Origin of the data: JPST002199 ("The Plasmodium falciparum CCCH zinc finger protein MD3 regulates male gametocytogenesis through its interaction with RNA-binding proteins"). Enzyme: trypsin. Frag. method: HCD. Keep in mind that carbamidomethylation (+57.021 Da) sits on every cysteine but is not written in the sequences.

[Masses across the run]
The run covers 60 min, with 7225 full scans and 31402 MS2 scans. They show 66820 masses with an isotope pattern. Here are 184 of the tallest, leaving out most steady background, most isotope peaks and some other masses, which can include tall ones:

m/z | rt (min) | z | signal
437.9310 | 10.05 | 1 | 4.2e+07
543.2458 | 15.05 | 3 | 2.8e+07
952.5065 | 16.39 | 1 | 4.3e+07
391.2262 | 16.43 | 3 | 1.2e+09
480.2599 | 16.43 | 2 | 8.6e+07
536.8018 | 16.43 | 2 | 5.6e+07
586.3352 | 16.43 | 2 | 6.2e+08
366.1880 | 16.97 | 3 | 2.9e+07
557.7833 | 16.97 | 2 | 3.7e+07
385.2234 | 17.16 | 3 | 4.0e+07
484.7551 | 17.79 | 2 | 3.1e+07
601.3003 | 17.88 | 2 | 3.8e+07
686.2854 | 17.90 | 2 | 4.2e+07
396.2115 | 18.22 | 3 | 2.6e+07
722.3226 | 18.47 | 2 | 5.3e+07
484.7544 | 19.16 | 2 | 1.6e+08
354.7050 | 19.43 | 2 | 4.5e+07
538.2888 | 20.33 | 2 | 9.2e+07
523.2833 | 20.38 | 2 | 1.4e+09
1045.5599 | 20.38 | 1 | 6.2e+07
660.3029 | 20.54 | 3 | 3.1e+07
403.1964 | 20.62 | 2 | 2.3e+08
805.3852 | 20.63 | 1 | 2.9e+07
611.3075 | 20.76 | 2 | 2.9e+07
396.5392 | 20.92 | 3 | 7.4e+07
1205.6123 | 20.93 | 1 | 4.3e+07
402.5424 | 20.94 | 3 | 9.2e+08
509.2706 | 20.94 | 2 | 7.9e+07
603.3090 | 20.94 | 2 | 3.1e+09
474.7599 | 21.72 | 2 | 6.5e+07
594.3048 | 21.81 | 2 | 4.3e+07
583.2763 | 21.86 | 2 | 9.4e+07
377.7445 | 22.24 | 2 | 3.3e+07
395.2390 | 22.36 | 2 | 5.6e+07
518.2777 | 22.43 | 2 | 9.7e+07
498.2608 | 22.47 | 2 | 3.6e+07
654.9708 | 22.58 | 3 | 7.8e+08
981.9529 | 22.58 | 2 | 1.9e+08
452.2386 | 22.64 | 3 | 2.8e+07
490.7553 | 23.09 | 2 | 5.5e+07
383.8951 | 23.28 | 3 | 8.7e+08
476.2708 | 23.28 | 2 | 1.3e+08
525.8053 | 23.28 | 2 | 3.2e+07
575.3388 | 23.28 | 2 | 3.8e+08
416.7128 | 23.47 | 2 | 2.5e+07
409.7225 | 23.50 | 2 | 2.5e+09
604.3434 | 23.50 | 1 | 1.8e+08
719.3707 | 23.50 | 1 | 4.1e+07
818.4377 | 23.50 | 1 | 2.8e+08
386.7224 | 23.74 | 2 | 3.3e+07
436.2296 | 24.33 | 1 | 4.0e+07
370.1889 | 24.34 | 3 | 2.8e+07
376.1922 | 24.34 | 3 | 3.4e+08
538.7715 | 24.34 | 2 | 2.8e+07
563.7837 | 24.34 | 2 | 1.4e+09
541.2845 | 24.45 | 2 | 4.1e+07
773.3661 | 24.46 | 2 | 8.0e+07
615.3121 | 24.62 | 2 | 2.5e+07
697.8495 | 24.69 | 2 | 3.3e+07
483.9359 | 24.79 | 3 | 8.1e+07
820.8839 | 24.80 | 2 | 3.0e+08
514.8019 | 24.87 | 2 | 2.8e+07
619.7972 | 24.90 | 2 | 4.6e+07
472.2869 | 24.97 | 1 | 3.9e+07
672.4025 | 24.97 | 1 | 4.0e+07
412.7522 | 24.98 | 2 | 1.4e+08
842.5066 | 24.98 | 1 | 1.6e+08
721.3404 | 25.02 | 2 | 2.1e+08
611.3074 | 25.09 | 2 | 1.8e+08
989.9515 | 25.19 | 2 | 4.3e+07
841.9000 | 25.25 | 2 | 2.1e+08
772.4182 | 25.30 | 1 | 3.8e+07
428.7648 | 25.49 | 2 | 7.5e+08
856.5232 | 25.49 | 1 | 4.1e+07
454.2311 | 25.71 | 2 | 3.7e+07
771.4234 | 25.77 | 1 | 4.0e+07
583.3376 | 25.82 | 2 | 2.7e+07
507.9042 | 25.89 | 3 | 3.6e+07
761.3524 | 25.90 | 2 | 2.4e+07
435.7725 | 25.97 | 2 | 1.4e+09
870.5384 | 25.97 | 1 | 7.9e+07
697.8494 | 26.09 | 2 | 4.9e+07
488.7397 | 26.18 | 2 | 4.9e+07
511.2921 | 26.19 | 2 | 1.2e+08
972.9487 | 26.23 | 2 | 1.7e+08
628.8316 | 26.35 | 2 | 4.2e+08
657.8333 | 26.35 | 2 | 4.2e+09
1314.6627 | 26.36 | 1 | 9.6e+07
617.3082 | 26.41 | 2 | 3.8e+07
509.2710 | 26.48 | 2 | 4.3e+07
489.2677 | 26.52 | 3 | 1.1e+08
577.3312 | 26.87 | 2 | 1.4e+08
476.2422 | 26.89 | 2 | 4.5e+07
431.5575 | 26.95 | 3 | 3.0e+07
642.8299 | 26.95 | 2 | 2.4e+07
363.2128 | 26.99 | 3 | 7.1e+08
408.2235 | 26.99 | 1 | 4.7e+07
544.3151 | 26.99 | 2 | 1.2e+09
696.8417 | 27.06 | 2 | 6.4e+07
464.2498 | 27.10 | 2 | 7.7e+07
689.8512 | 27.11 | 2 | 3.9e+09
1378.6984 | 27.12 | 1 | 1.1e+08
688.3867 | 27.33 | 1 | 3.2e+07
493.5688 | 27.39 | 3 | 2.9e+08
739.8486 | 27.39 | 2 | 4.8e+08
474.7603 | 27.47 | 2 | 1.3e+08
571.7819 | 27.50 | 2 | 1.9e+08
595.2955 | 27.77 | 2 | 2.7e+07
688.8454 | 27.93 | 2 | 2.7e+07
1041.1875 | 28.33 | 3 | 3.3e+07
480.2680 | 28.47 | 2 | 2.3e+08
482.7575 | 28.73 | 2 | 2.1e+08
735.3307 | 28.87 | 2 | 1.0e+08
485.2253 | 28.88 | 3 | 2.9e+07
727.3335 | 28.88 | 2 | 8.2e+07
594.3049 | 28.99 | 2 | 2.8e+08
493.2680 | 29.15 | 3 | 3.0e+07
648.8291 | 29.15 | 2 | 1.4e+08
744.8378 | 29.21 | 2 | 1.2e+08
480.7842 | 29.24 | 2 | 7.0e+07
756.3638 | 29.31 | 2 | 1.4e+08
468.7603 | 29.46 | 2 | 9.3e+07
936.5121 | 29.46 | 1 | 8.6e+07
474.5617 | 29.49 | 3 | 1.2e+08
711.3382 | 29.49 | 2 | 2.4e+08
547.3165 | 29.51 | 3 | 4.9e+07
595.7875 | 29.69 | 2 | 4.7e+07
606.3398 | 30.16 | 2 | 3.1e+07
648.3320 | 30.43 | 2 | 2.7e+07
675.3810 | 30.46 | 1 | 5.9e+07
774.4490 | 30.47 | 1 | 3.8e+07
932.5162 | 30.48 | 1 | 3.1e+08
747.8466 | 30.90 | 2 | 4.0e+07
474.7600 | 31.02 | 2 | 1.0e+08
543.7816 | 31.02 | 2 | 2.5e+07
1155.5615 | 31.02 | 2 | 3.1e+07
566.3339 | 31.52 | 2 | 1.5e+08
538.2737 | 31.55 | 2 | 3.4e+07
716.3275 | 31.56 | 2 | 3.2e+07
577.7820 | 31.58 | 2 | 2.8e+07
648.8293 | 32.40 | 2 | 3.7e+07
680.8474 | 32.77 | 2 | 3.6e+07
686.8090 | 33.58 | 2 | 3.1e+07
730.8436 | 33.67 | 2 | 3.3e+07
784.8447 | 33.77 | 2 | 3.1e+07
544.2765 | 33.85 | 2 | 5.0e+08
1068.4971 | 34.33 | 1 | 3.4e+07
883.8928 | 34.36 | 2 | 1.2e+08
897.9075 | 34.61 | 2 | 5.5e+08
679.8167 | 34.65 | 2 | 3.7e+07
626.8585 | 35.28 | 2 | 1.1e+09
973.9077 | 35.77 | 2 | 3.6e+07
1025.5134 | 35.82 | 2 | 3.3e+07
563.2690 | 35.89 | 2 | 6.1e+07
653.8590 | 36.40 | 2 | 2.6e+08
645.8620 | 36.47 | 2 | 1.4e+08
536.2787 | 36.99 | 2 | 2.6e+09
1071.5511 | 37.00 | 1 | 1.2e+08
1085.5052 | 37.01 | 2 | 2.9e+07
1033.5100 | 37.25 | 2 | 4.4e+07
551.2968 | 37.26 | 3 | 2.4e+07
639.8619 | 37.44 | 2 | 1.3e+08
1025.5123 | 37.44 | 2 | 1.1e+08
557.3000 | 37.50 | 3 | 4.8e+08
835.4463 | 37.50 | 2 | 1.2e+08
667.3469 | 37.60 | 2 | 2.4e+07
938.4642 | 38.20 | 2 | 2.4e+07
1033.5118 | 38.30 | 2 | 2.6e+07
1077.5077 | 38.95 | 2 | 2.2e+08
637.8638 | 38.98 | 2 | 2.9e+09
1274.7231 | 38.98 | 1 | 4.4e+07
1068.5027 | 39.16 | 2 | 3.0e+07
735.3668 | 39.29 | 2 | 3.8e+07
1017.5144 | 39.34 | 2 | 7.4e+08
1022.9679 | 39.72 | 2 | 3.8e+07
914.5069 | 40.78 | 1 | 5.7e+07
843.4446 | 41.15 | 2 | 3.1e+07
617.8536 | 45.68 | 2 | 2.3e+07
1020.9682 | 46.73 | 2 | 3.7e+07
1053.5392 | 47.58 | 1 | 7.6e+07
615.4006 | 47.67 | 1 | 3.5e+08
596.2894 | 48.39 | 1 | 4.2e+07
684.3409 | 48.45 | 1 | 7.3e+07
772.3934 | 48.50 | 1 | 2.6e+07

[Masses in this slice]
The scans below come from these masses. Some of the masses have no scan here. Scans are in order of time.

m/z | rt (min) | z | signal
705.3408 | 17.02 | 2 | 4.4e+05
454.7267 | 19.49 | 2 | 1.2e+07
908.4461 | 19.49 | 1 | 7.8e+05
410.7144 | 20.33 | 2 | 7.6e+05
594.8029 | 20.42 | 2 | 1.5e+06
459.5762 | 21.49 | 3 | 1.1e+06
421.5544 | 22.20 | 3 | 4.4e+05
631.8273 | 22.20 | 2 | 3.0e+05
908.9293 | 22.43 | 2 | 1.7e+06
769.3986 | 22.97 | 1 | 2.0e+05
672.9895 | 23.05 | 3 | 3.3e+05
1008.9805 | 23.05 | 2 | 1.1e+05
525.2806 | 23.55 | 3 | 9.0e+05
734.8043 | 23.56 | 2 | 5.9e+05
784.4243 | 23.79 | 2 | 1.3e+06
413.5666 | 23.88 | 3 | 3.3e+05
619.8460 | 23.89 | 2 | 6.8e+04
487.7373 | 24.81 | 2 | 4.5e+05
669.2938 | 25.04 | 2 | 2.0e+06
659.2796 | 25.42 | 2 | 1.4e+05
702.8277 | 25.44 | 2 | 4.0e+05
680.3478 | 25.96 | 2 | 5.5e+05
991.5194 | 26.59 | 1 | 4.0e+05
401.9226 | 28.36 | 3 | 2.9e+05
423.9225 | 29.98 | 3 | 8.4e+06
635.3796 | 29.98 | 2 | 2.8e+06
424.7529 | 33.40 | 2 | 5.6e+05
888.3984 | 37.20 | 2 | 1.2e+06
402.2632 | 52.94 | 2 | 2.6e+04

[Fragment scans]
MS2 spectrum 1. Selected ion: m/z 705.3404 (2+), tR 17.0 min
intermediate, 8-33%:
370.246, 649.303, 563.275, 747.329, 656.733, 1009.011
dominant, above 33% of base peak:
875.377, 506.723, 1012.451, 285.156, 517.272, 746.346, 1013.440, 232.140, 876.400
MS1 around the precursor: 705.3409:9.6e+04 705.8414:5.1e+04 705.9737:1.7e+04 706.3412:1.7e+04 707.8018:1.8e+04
Matches:
1) IGNIHENDGVEGR (0.99)
Peak assignments: 875.377 -> y8, 506.723 -> y9++, 1012.451 -> y9, 285.156 -> b3, 517.272 -> y5, 746.346 -> y7, 232.140 -> y2, 876.400 -> b8-NH3, 563.275 -> y10++

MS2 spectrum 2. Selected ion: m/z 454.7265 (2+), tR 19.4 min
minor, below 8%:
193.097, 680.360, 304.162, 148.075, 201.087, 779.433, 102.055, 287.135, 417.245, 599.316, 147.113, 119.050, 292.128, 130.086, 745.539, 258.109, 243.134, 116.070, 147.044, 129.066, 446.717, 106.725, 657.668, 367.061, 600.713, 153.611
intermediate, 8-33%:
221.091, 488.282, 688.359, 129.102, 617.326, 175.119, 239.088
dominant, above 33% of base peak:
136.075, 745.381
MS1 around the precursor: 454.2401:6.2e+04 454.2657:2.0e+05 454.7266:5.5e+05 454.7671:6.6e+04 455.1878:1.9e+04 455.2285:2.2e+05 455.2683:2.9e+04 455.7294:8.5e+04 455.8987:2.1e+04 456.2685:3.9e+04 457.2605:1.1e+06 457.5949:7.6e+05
Matches:
1) YGAEALER (0.99)
Peak assignments: 136.075 -> immonium Y, 745.381 -> y7, 221.091 -> b2, 488.282 -> y4, 688.359 -> y6, 617.326 -> y5, 175.119 -> y1, 193.097 -> a2, 304.162 -> y2, 201.087 -> int(AE), 102.055 -> immonium E, 287.135 -> y2-NH3, 417.245 -> y3, 599.316 -> y5-H2O, 292.128 -> b3, 258.109 -> int(GAE), 243.134 -> int(LE), 129.066 -> int(GA)

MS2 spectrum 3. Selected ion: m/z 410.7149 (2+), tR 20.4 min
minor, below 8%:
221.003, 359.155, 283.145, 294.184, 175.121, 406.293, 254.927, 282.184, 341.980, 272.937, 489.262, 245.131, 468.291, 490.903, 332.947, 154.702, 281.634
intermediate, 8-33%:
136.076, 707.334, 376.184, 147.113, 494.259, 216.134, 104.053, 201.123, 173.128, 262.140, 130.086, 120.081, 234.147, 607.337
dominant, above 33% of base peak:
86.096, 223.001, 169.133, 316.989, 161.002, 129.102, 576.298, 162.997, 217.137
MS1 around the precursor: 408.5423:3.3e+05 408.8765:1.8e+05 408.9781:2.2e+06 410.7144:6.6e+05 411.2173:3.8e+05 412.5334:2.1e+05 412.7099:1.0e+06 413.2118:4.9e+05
Matches:
1) IMSINDK (0.99)
Peak assignments: 86.096 -> immonium L/I, 129.102 -> y1-H2O, 576.298 -> y5, 217.137 -> a2, 707.334 -> y6, 376.184 -> y3, 147.113 -> y1, 104.053 -> immonium M, 262.140 -> y2, 130.086 -> y1-NH3, 359.155 -> y3-NH3, 489.262 -> y4, 245.131 -> b2

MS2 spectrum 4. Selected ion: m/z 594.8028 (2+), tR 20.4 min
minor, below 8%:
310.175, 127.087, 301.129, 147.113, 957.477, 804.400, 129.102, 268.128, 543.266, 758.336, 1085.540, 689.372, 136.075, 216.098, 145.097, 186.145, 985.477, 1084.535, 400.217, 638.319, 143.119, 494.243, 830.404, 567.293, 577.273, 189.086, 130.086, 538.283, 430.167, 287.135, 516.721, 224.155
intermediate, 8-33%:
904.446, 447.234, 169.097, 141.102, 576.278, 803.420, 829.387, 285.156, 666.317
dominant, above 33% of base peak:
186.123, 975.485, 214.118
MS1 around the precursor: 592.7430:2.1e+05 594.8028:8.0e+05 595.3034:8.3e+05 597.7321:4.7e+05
Matches:
1) NVATNIEHYK (0.99)
Peak assignments: 186.123 -> a2, 975.485 -> y8, 214.118 -> b2, 904.446 -> y7, 447.234 -> y3, 576.278 -> y4, 285.156 -> b3, 310.175 -> y2, 301.129 -> int(HY), 147.113 -> y1, 957.477 -> y8-H2O, 129.102 -> y1-H2O, 268.128 -> b3-NH3, 689.372 -> y5, 136.075 -> immonium Y, 216.098 -> int(TN), 400.217 -> int(ATNI), 130.086 -> y1-NH3, 287.135 -> int(ATN)

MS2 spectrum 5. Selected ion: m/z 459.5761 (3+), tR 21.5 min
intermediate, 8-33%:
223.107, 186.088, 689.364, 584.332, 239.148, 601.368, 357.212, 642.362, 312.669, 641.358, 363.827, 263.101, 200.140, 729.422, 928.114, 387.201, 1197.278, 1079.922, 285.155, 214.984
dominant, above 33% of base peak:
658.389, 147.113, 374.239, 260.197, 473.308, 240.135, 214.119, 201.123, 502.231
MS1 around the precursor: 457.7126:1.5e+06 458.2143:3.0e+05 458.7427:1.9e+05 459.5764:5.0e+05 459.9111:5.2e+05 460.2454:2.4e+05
Matches:
1) QKFDEAGQVNLK (0.99)
Peak assignments: 658.389 -> y6, 147.113 -> y1, 374.239 -> y3, 260.197 -> y2, 473.308 -> y4, 240.135 -> b2-NH3, 214.119 -> int(VN), 502.231 -> b4-NH3, 186.088 -> int(GQ), 239.148 -> b2-H2O, 601.368 -> y5, 357.212 -> y3-NH3, 641.358 -> y6-NH3, 263.101 -> int(FD), 729.422 -> y7, 387.201 -> b3-NH3, 285.155 -> int(GQV)

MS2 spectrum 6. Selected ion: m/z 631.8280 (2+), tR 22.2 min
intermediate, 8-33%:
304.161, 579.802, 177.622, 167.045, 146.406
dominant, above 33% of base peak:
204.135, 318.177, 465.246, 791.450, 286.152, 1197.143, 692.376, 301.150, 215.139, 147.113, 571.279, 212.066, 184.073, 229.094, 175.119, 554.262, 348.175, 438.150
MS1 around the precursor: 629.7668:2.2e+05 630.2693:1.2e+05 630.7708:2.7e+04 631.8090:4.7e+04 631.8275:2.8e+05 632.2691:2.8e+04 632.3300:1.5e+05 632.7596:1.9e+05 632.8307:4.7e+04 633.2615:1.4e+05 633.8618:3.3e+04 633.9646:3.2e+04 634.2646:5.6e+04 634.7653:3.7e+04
Matches:
1) NNDKVNIFNGK (0.99)
Peak assignments: 204.135 -> y2, 318.177 -> y3, 465.246 -> y4, 791.450 -> y7, 692.376 -> y6, 301.150 -> y3-NH3, 147.113 -> y1, 571.279 -> b5, 212.066 -> b2-NH3, 229.094 -> b2, 554.262 -> b5-NH3

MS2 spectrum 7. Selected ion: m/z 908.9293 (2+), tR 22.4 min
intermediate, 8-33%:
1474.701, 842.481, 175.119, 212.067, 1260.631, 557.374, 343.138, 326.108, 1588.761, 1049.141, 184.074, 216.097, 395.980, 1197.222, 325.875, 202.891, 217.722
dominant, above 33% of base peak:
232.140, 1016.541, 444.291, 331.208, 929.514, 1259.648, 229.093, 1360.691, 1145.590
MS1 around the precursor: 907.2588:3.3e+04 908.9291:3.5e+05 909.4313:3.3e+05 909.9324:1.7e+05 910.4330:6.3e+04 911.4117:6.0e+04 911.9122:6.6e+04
Matches:
1) NNNNTNESSGNNILVGR (0.99)
Peak assignments: 232.140 -> y2, 1016.541 -> y10, 444.291 -> y4, 331.208 -> y3, 929.514 -> y9, 1259.648 -> y12, 229.093 -> b2, 1360.691 -> y13, 1145.590 -> y11, 1474.701 -> y14, 842.481 -> y8, 175.119 -> y1, 212.067 -> b2-NH3, 557.374 -> y5, 343.138 -> b3, 326.108 -> b3-NH3, 1588.761 -> y15, 216.097 -> int(NT)

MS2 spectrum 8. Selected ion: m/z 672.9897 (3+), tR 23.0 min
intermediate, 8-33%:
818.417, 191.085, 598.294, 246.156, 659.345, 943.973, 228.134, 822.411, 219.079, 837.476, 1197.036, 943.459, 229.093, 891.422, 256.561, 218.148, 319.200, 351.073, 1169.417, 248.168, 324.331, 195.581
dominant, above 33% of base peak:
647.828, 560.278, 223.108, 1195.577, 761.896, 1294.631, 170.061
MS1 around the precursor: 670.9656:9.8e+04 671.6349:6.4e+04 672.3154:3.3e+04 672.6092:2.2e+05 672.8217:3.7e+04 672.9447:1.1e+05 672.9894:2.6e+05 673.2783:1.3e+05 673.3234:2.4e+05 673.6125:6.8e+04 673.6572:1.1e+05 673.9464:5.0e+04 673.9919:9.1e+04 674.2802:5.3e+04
Matches:
1) MSYNNIVTNNRNYNTAK (0.90)
Peak assignments: 647.828 -> y11++, 1195.577 -> y10, 1294.631 -> y11, 818.417 -> y14++, 191.085 -> a2, 598.294 -> y10++, 228.134 -> int(NI), 219.079 -> b2, 943.459 -> y16++, 229.093 -> int(NN), 218.148 -> y2, 319.200 -> y3

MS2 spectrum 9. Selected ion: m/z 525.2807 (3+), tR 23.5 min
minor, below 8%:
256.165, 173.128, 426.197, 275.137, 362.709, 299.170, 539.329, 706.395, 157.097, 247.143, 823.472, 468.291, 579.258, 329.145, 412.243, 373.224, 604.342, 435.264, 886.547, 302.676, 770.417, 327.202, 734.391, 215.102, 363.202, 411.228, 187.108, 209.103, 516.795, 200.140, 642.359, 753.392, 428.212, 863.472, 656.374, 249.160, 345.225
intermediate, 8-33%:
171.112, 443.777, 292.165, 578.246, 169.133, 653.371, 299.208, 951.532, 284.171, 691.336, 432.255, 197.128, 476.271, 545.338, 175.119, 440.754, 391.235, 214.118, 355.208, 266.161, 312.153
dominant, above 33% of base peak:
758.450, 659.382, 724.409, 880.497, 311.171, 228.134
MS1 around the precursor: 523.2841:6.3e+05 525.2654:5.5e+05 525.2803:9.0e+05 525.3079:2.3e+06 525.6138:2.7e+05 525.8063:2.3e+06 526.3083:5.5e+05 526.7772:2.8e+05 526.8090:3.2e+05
Matches:
1) SLKVNNNLISSNDR (0.90)
Peak assignments: 578.246 -> y5, 691.336 -> y6, 175.119 -> y1, 173.128 -> a2, 770.417 -> b7, 753.392 -> b7-NH3, 656.374 -> b6
Probable second peptide in the scan: YKVNLSVAR, 2+, precursor 525.31. Ions: 292.165 -> b2, 345.225 -> y3, 391.235 -> b3, 432.255 -> y4, 545.338 -> y5, 659.382 -> y6, 758.450 -> y7, 886.547 -> y8

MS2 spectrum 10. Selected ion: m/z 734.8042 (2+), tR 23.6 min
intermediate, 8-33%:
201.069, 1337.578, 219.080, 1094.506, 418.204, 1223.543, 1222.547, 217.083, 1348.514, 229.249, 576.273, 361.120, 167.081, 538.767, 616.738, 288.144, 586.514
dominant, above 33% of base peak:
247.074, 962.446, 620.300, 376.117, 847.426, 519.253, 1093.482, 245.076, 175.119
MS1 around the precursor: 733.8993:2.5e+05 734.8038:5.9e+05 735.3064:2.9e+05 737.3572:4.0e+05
Matches:
1) MDEMDNLTTNER (0.99)
Peak assignments: 247.074 -> b2, 962.446 -> y8, 620.300 -> y5, 376.117 -> b3, 847.426 -> y7, 519.253 -> y4, 1093.482 -> y9, 245.076 -> int(DE), 175.119 -> y1, 219.080 -> a2, 418.204 -> y3, 1223.543 -> y10 isotope, 1222.547 -> y10, 217.083 -> int(DE-CO), 361.120 -> int(MDN)

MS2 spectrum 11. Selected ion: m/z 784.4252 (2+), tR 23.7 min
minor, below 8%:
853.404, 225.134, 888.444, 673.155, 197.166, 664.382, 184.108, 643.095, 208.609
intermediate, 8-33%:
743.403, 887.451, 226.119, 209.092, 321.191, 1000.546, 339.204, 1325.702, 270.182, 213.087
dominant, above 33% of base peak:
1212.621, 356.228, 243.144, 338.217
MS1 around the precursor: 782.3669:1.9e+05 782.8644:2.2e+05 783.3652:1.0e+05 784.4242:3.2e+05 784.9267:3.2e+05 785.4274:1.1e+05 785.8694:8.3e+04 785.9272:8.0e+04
Matches:
1) NKLPDIGSPATNNVK (0.90)
Peak assignments: 1212.621 -> y12, 356.228 -> b3, 243.144 -> b2, 338.217 -> b3-H2O, 743.403 -> y7, 887.451 -> y9, 226.119 -> b2-NH3, 1000.546 -> y10, 339.204 -> b3-NH3, 1325.702 -> y13, 213.087 -> int(PD), 225.134 -> b2-H2O

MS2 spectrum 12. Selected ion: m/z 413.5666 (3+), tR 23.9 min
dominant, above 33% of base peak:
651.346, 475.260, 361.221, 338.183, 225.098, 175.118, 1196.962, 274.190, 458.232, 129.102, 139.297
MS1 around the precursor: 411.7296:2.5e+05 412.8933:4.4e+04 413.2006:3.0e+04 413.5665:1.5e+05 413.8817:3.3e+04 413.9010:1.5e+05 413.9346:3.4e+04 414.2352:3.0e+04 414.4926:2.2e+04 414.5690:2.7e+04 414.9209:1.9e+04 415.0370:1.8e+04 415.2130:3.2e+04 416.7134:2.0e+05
Matches:
1) ISHVVDINSVR (0.99)
Peak assignments: 651.346 -> b6, 475.260 -> y4, 361.221 -> y3, 338.183 -> b3, 225.098 -> int(SH), 175.118 -> y1, 274.190 -> y2, 458.232 -> y4-NH3

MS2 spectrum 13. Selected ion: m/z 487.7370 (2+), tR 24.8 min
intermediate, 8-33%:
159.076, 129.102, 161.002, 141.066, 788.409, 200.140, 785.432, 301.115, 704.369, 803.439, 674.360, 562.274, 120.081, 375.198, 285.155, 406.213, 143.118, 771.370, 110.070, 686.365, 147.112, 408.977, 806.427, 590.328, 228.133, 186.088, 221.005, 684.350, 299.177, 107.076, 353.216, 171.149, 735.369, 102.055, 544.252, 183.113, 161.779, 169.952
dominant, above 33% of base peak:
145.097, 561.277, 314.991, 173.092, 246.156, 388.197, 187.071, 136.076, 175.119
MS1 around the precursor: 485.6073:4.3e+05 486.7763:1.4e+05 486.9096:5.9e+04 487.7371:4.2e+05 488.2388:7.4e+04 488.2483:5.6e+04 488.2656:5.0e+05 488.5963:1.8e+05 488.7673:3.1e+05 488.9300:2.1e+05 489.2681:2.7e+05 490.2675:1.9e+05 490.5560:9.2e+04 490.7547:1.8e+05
Matches:
1) GENIWEAR (0.99)
Peak assignments: 561.277 -> y4, 246.156 -> y2, 187.071 -> b2, 175.119 -> y1, 159.076 -> a2, 788.409 -> y6, 301.115 -> b3, 674.360 -> y5, 375.198 -> y3, 771.370 -> y6-NH3, 102.055 -> immonium E, 544.252 -> y4-NH3

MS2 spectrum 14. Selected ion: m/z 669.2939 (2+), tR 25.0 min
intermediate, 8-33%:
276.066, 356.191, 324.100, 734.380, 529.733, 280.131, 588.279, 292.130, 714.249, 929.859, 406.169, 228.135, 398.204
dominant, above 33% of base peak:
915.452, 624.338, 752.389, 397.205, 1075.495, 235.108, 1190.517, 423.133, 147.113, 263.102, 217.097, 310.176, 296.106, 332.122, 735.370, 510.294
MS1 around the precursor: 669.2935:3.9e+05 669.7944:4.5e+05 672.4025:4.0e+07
Matches:
1) FDCYQNLSYK (0.99)
Peak assignments: 915.452 -> y7, 624.338 -> y5, 752.389 -> y6, 397.205 -> y3, 1075.495 -> y8, 235.108 -> a2, 1190.517 -> y9, 423.133 -> b3, 147.113 -> y1, 263.102 -> b2, 310.176 -> y2, 296.106 -> int(CY-CO), 735.370 -> y6-NH3, 510.294 -> y4, 276.066 -> int(DC), 356.191 -> int(QNL), 324.100 -> int(CY), 734.380 -> y6-H2O, 529.733 -> y8-NH3++, 292.130 -> int(YQ), 714.249 -> b5, 406.169 -> int(YQN), 228.135 -> int(NL)

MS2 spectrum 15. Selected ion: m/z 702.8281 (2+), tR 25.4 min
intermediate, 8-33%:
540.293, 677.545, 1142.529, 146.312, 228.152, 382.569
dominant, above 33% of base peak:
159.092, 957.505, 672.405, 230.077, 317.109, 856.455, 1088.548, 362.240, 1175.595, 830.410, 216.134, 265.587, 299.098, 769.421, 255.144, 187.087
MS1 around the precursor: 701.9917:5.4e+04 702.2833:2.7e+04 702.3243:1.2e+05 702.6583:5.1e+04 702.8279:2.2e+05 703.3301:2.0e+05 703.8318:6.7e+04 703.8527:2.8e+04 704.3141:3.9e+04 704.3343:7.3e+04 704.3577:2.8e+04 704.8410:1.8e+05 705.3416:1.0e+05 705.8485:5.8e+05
Matches:
1) DNSMTSYMLSKK (0.99)
Peak assignments: 957.505 -> y8, 230.077 -> b2, 317.109 -> b3, 856.455 -> y7, 1088.548 -> y9, 362.240 -> y3, 216.134 -> int(SK), 299.098 -> b3-H2O, 769.421 -> y6

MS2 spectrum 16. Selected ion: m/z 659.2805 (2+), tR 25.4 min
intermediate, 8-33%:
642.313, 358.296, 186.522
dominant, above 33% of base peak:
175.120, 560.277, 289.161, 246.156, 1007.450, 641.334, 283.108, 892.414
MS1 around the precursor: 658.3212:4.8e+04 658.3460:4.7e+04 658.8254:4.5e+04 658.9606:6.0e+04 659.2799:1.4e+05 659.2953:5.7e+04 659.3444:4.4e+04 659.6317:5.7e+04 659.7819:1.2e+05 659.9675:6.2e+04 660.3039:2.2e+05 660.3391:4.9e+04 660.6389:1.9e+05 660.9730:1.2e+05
Matches:
1) M(ox)YDGGFLNDNR (0.90)
Peak assignments: 175.120 -> y1, 289.161 -> y2, 1007.450 -> y9, 283.108 -> a2, 892.414 -> y8

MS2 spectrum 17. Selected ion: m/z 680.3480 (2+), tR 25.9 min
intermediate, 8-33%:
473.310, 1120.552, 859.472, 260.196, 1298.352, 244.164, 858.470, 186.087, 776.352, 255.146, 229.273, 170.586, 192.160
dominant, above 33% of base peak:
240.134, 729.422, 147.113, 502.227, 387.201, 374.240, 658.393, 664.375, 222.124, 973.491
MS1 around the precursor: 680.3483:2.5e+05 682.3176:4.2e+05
Compared with scan 5, the neutral mass is about 17.03 Da lighter. The peaks in common include scan 5's y1, y2, y3, y4, y6 and y7.
Matches:
1) (pyro)-QKFDEAGQVNLK (0.99)
Peak assignments: 240.134 -> b2, 729.422 -> y7, 147.113 -> y1, 502.227 -> b4, 387.201 -> b3, 374.240 -> y3, 658.393 -> y6, 222.124 -> b2-H2O, 973.491 -> y9, 473.310 -> y4, 1120.552 -> y10, 260.196 -> y2, 858.470 -> y8, 186.087 -> int(GQ)

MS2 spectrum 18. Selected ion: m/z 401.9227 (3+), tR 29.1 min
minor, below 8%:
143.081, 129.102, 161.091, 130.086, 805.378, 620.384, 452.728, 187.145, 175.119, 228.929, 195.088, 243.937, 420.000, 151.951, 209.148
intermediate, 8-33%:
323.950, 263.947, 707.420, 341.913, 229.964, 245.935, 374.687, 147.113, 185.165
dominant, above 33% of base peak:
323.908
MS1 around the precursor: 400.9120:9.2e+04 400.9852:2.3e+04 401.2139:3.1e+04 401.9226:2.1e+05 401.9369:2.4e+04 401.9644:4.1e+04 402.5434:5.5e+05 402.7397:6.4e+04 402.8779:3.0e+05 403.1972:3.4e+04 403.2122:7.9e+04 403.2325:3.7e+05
Matches: not identified

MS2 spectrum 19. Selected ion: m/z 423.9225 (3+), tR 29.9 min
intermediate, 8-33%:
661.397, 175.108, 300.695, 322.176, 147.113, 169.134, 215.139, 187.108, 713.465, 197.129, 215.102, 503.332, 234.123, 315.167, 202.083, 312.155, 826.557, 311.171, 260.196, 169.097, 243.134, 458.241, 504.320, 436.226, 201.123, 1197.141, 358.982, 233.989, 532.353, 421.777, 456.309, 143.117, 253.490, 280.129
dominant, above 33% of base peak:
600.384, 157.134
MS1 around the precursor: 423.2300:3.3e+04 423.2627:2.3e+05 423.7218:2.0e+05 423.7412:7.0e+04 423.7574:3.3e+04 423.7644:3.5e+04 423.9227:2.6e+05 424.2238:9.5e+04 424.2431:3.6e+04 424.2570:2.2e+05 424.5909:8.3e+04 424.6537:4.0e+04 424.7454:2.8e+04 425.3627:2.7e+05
Matches:
1) IENSLLPSLKR (0.99)
Peak assignments: 600.384 -> y5, 300.695 -> y5++, 215.139 -> a2, 713.465 -> y6, 503.332 -> y4, 315.167 -> int(NSL), 826.557 -> y7, 243.134 -> b2

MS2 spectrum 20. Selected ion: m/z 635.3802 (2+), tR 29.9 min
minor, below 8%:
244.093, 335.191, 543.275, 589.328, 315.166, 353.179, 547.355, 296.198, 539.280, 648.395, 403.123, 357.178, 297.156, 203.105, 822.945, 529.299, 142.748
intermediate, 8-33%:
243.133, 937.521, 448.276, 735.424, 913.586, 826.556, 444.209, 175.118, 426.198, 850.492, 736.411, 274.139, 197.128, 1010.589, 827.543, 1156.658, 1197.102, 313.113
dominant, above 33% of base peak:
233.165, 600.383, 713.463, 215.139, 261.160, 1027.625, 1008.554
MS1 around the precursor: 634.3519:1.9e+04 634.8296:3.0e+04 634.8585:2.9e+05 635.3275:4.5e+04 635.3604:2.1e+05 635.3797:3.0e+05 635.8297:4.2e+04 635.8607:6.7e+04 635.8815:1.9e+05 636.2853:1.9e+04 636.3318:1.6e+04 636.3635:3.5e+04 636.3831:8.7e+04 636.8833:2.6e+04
Same neutral mass as scan 19, at another charge and at about the same time. Recurring here: that scan's b2, y5, y6 and y7.
Matches:
1) IENSLLPSLKR (0.99)
Peak assignments: 600.383 -> y5, 713.463 -> y6, 215.139 -> a2, 1027.625 -> y9, 243.133 -> b2, 913.586 -> y8, 826.556 -> y7, 444.209 -> b4, 175.118 -> y1, 426.198 -> b4-H2O, 1010.589 -> y9-NH3, 1156.658 -> y10, 244.093 -> int(EN), 315.166 -> int(NSL), 539.280 -> b5-H2O, 357.178 -> b3, 297.156 -> int(NSL-H2O)

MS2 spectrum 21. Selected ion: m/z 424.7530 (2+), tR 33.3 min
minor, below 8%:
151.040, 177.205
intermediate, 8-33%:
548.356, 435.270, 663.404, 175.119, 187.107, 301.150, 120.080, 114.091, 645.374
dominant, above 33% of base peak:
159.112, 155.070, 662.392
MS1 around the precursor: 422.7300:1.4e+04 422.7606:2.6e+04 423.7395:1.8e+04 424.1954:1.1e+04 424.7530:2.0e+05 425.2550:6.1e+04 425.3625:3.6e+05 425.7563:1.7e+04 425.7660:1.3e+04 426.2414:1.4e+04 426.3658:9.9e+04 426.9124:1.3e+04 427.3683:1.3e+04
Matches:
1) SVNLFLR (0.95)
Peak assignments: 159.112 -> a2, 662.392 -> y5, 548.356 -> y4, 435.270 -> y3, 175.119 -> y1, 187.107 -> b2, 301.150 -> b3, 120.080 -> immonium F, 645.374 -> y5-NH3

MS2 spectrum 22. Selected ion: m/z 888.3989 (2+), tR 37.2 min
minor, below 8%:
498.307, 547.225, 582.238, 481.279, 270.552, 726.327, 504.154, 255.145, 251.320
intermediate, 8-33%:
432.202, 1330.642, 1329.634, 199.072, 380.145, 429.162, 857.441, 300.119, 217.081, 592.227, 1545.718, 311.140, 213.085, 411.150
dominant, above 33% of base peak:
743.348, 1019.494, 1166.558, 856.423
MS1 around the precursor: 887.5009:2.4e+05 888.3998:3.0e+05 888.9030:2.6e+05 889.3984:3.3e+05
Matches:
1) ETSEYFYLPVDCPR (0.99)
Peak assignments: 743.348 -> y6, 1019.494 -> y8, 1166.558 -> y9, 856.423 -> y7, 432.202 -> y3, 1330.642 -> y10 isotope, 1329.634 -> y10, 199.072 -> int(SE-H2O), 380.145 -> int(SEY), 429.162 -> b4-H2O, 300.119 -> b3-H2O, 217.081 -> int(SE), 592.227 -> b5-H2O, 1545.718 -> y12, 311.140 -> int(YF), 213.085 -> b2-H2O, 547.225 -> y4, 726.327 -> y6-NH3, 255.145 -> y2-NH3

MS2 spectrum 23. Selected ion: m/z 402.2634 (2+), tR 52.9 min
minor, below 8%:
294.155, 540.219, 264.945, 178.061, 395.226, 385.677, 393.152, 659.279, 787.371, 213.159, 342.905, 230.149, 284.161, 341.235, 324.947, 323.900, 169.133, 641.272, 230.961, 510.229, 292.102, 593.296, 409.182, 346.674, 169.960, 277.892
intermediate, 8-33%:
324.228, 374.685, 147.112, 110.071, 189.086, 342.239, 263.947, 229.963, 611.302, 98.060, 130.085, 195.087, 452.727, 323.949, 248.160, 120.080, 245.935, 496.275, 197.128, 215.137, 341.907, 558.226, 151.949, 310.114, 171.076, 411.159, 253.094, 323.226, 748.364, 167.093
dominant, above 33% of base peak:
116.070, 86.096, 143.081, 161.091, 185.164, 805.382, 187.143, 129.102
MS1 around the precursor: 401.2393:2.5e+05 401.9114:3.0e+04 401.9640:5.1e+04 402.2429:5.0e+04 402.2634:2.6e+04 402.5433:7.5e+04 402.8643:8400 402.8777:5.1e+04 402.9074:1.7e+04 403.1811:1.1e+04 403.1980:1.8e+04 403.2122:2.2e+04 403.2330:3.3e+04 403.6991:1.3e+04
Matches: no peptide assigned
Several fragments fit a peptide of similar m/z: STLVGHDTFTK, 3+, precursor 402.54. Ions: 147.112 -> y1, 189.086 -> b2, 248.160 -> y2, 395.226 -> y3, 496.275 -> y4, 611.302 -> y5, 748.364 -> y6, 805.382 -> y7

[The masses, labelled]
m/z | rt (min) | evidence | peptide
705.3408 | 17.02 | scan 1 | IGNIHENDGVEGR
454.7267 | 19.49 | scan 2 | YGAEALER
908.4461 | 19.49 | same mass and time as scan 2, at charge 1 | YGAEALER
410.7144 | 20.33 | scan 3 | IMSINDK
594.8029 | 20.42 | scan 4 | NVATNIEHYK
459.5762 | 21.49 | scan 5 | QKFDEAGQVNLK
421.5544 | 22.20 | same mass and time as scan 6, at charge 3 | NNDKVNIFNGK
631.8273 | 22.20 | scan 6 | NNDKVNIFNGK
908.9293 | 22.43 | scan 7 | NNNNTNESSGNNILVGR
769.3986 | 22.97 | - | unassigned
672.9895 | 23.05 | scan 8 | MSYNNIVTNNRNYNTAK
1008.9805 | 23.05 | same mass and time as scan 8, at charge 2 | MSYNNIVTNNRNYNTAK
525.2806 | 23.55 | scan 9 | SLKVNNNLISSNDR
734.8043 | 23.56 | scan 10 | MDEMDNLTTNER
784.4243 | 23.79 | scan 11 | NKLPDIGSPATNNVK
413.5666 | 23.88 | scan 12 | ISHVVDINSVR
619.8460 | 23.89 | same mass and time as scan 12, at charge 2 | ISHVVDINSVR
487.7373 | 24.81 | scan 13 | GENIWEAR
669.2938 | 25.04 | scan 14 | FDCYQNLSYK
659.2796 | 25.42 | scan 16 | M(ox)YDGGFLNDNR
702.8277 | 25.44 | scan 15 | DNSMTSYMLSKK
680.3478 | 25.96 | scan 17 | (pyro)-QKFDEAGQVNLK
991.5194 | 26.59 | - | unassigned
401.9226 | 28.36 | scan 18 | unassigned
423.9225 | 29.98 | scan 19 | IENSLLPSLKR
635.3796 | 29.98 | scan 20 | IENSLLPSLKR
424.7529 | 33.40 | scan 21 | SVNLFLR
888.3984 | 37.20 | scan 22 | ETSEYFYLPVDCPR
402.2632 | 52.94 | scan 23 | unassigned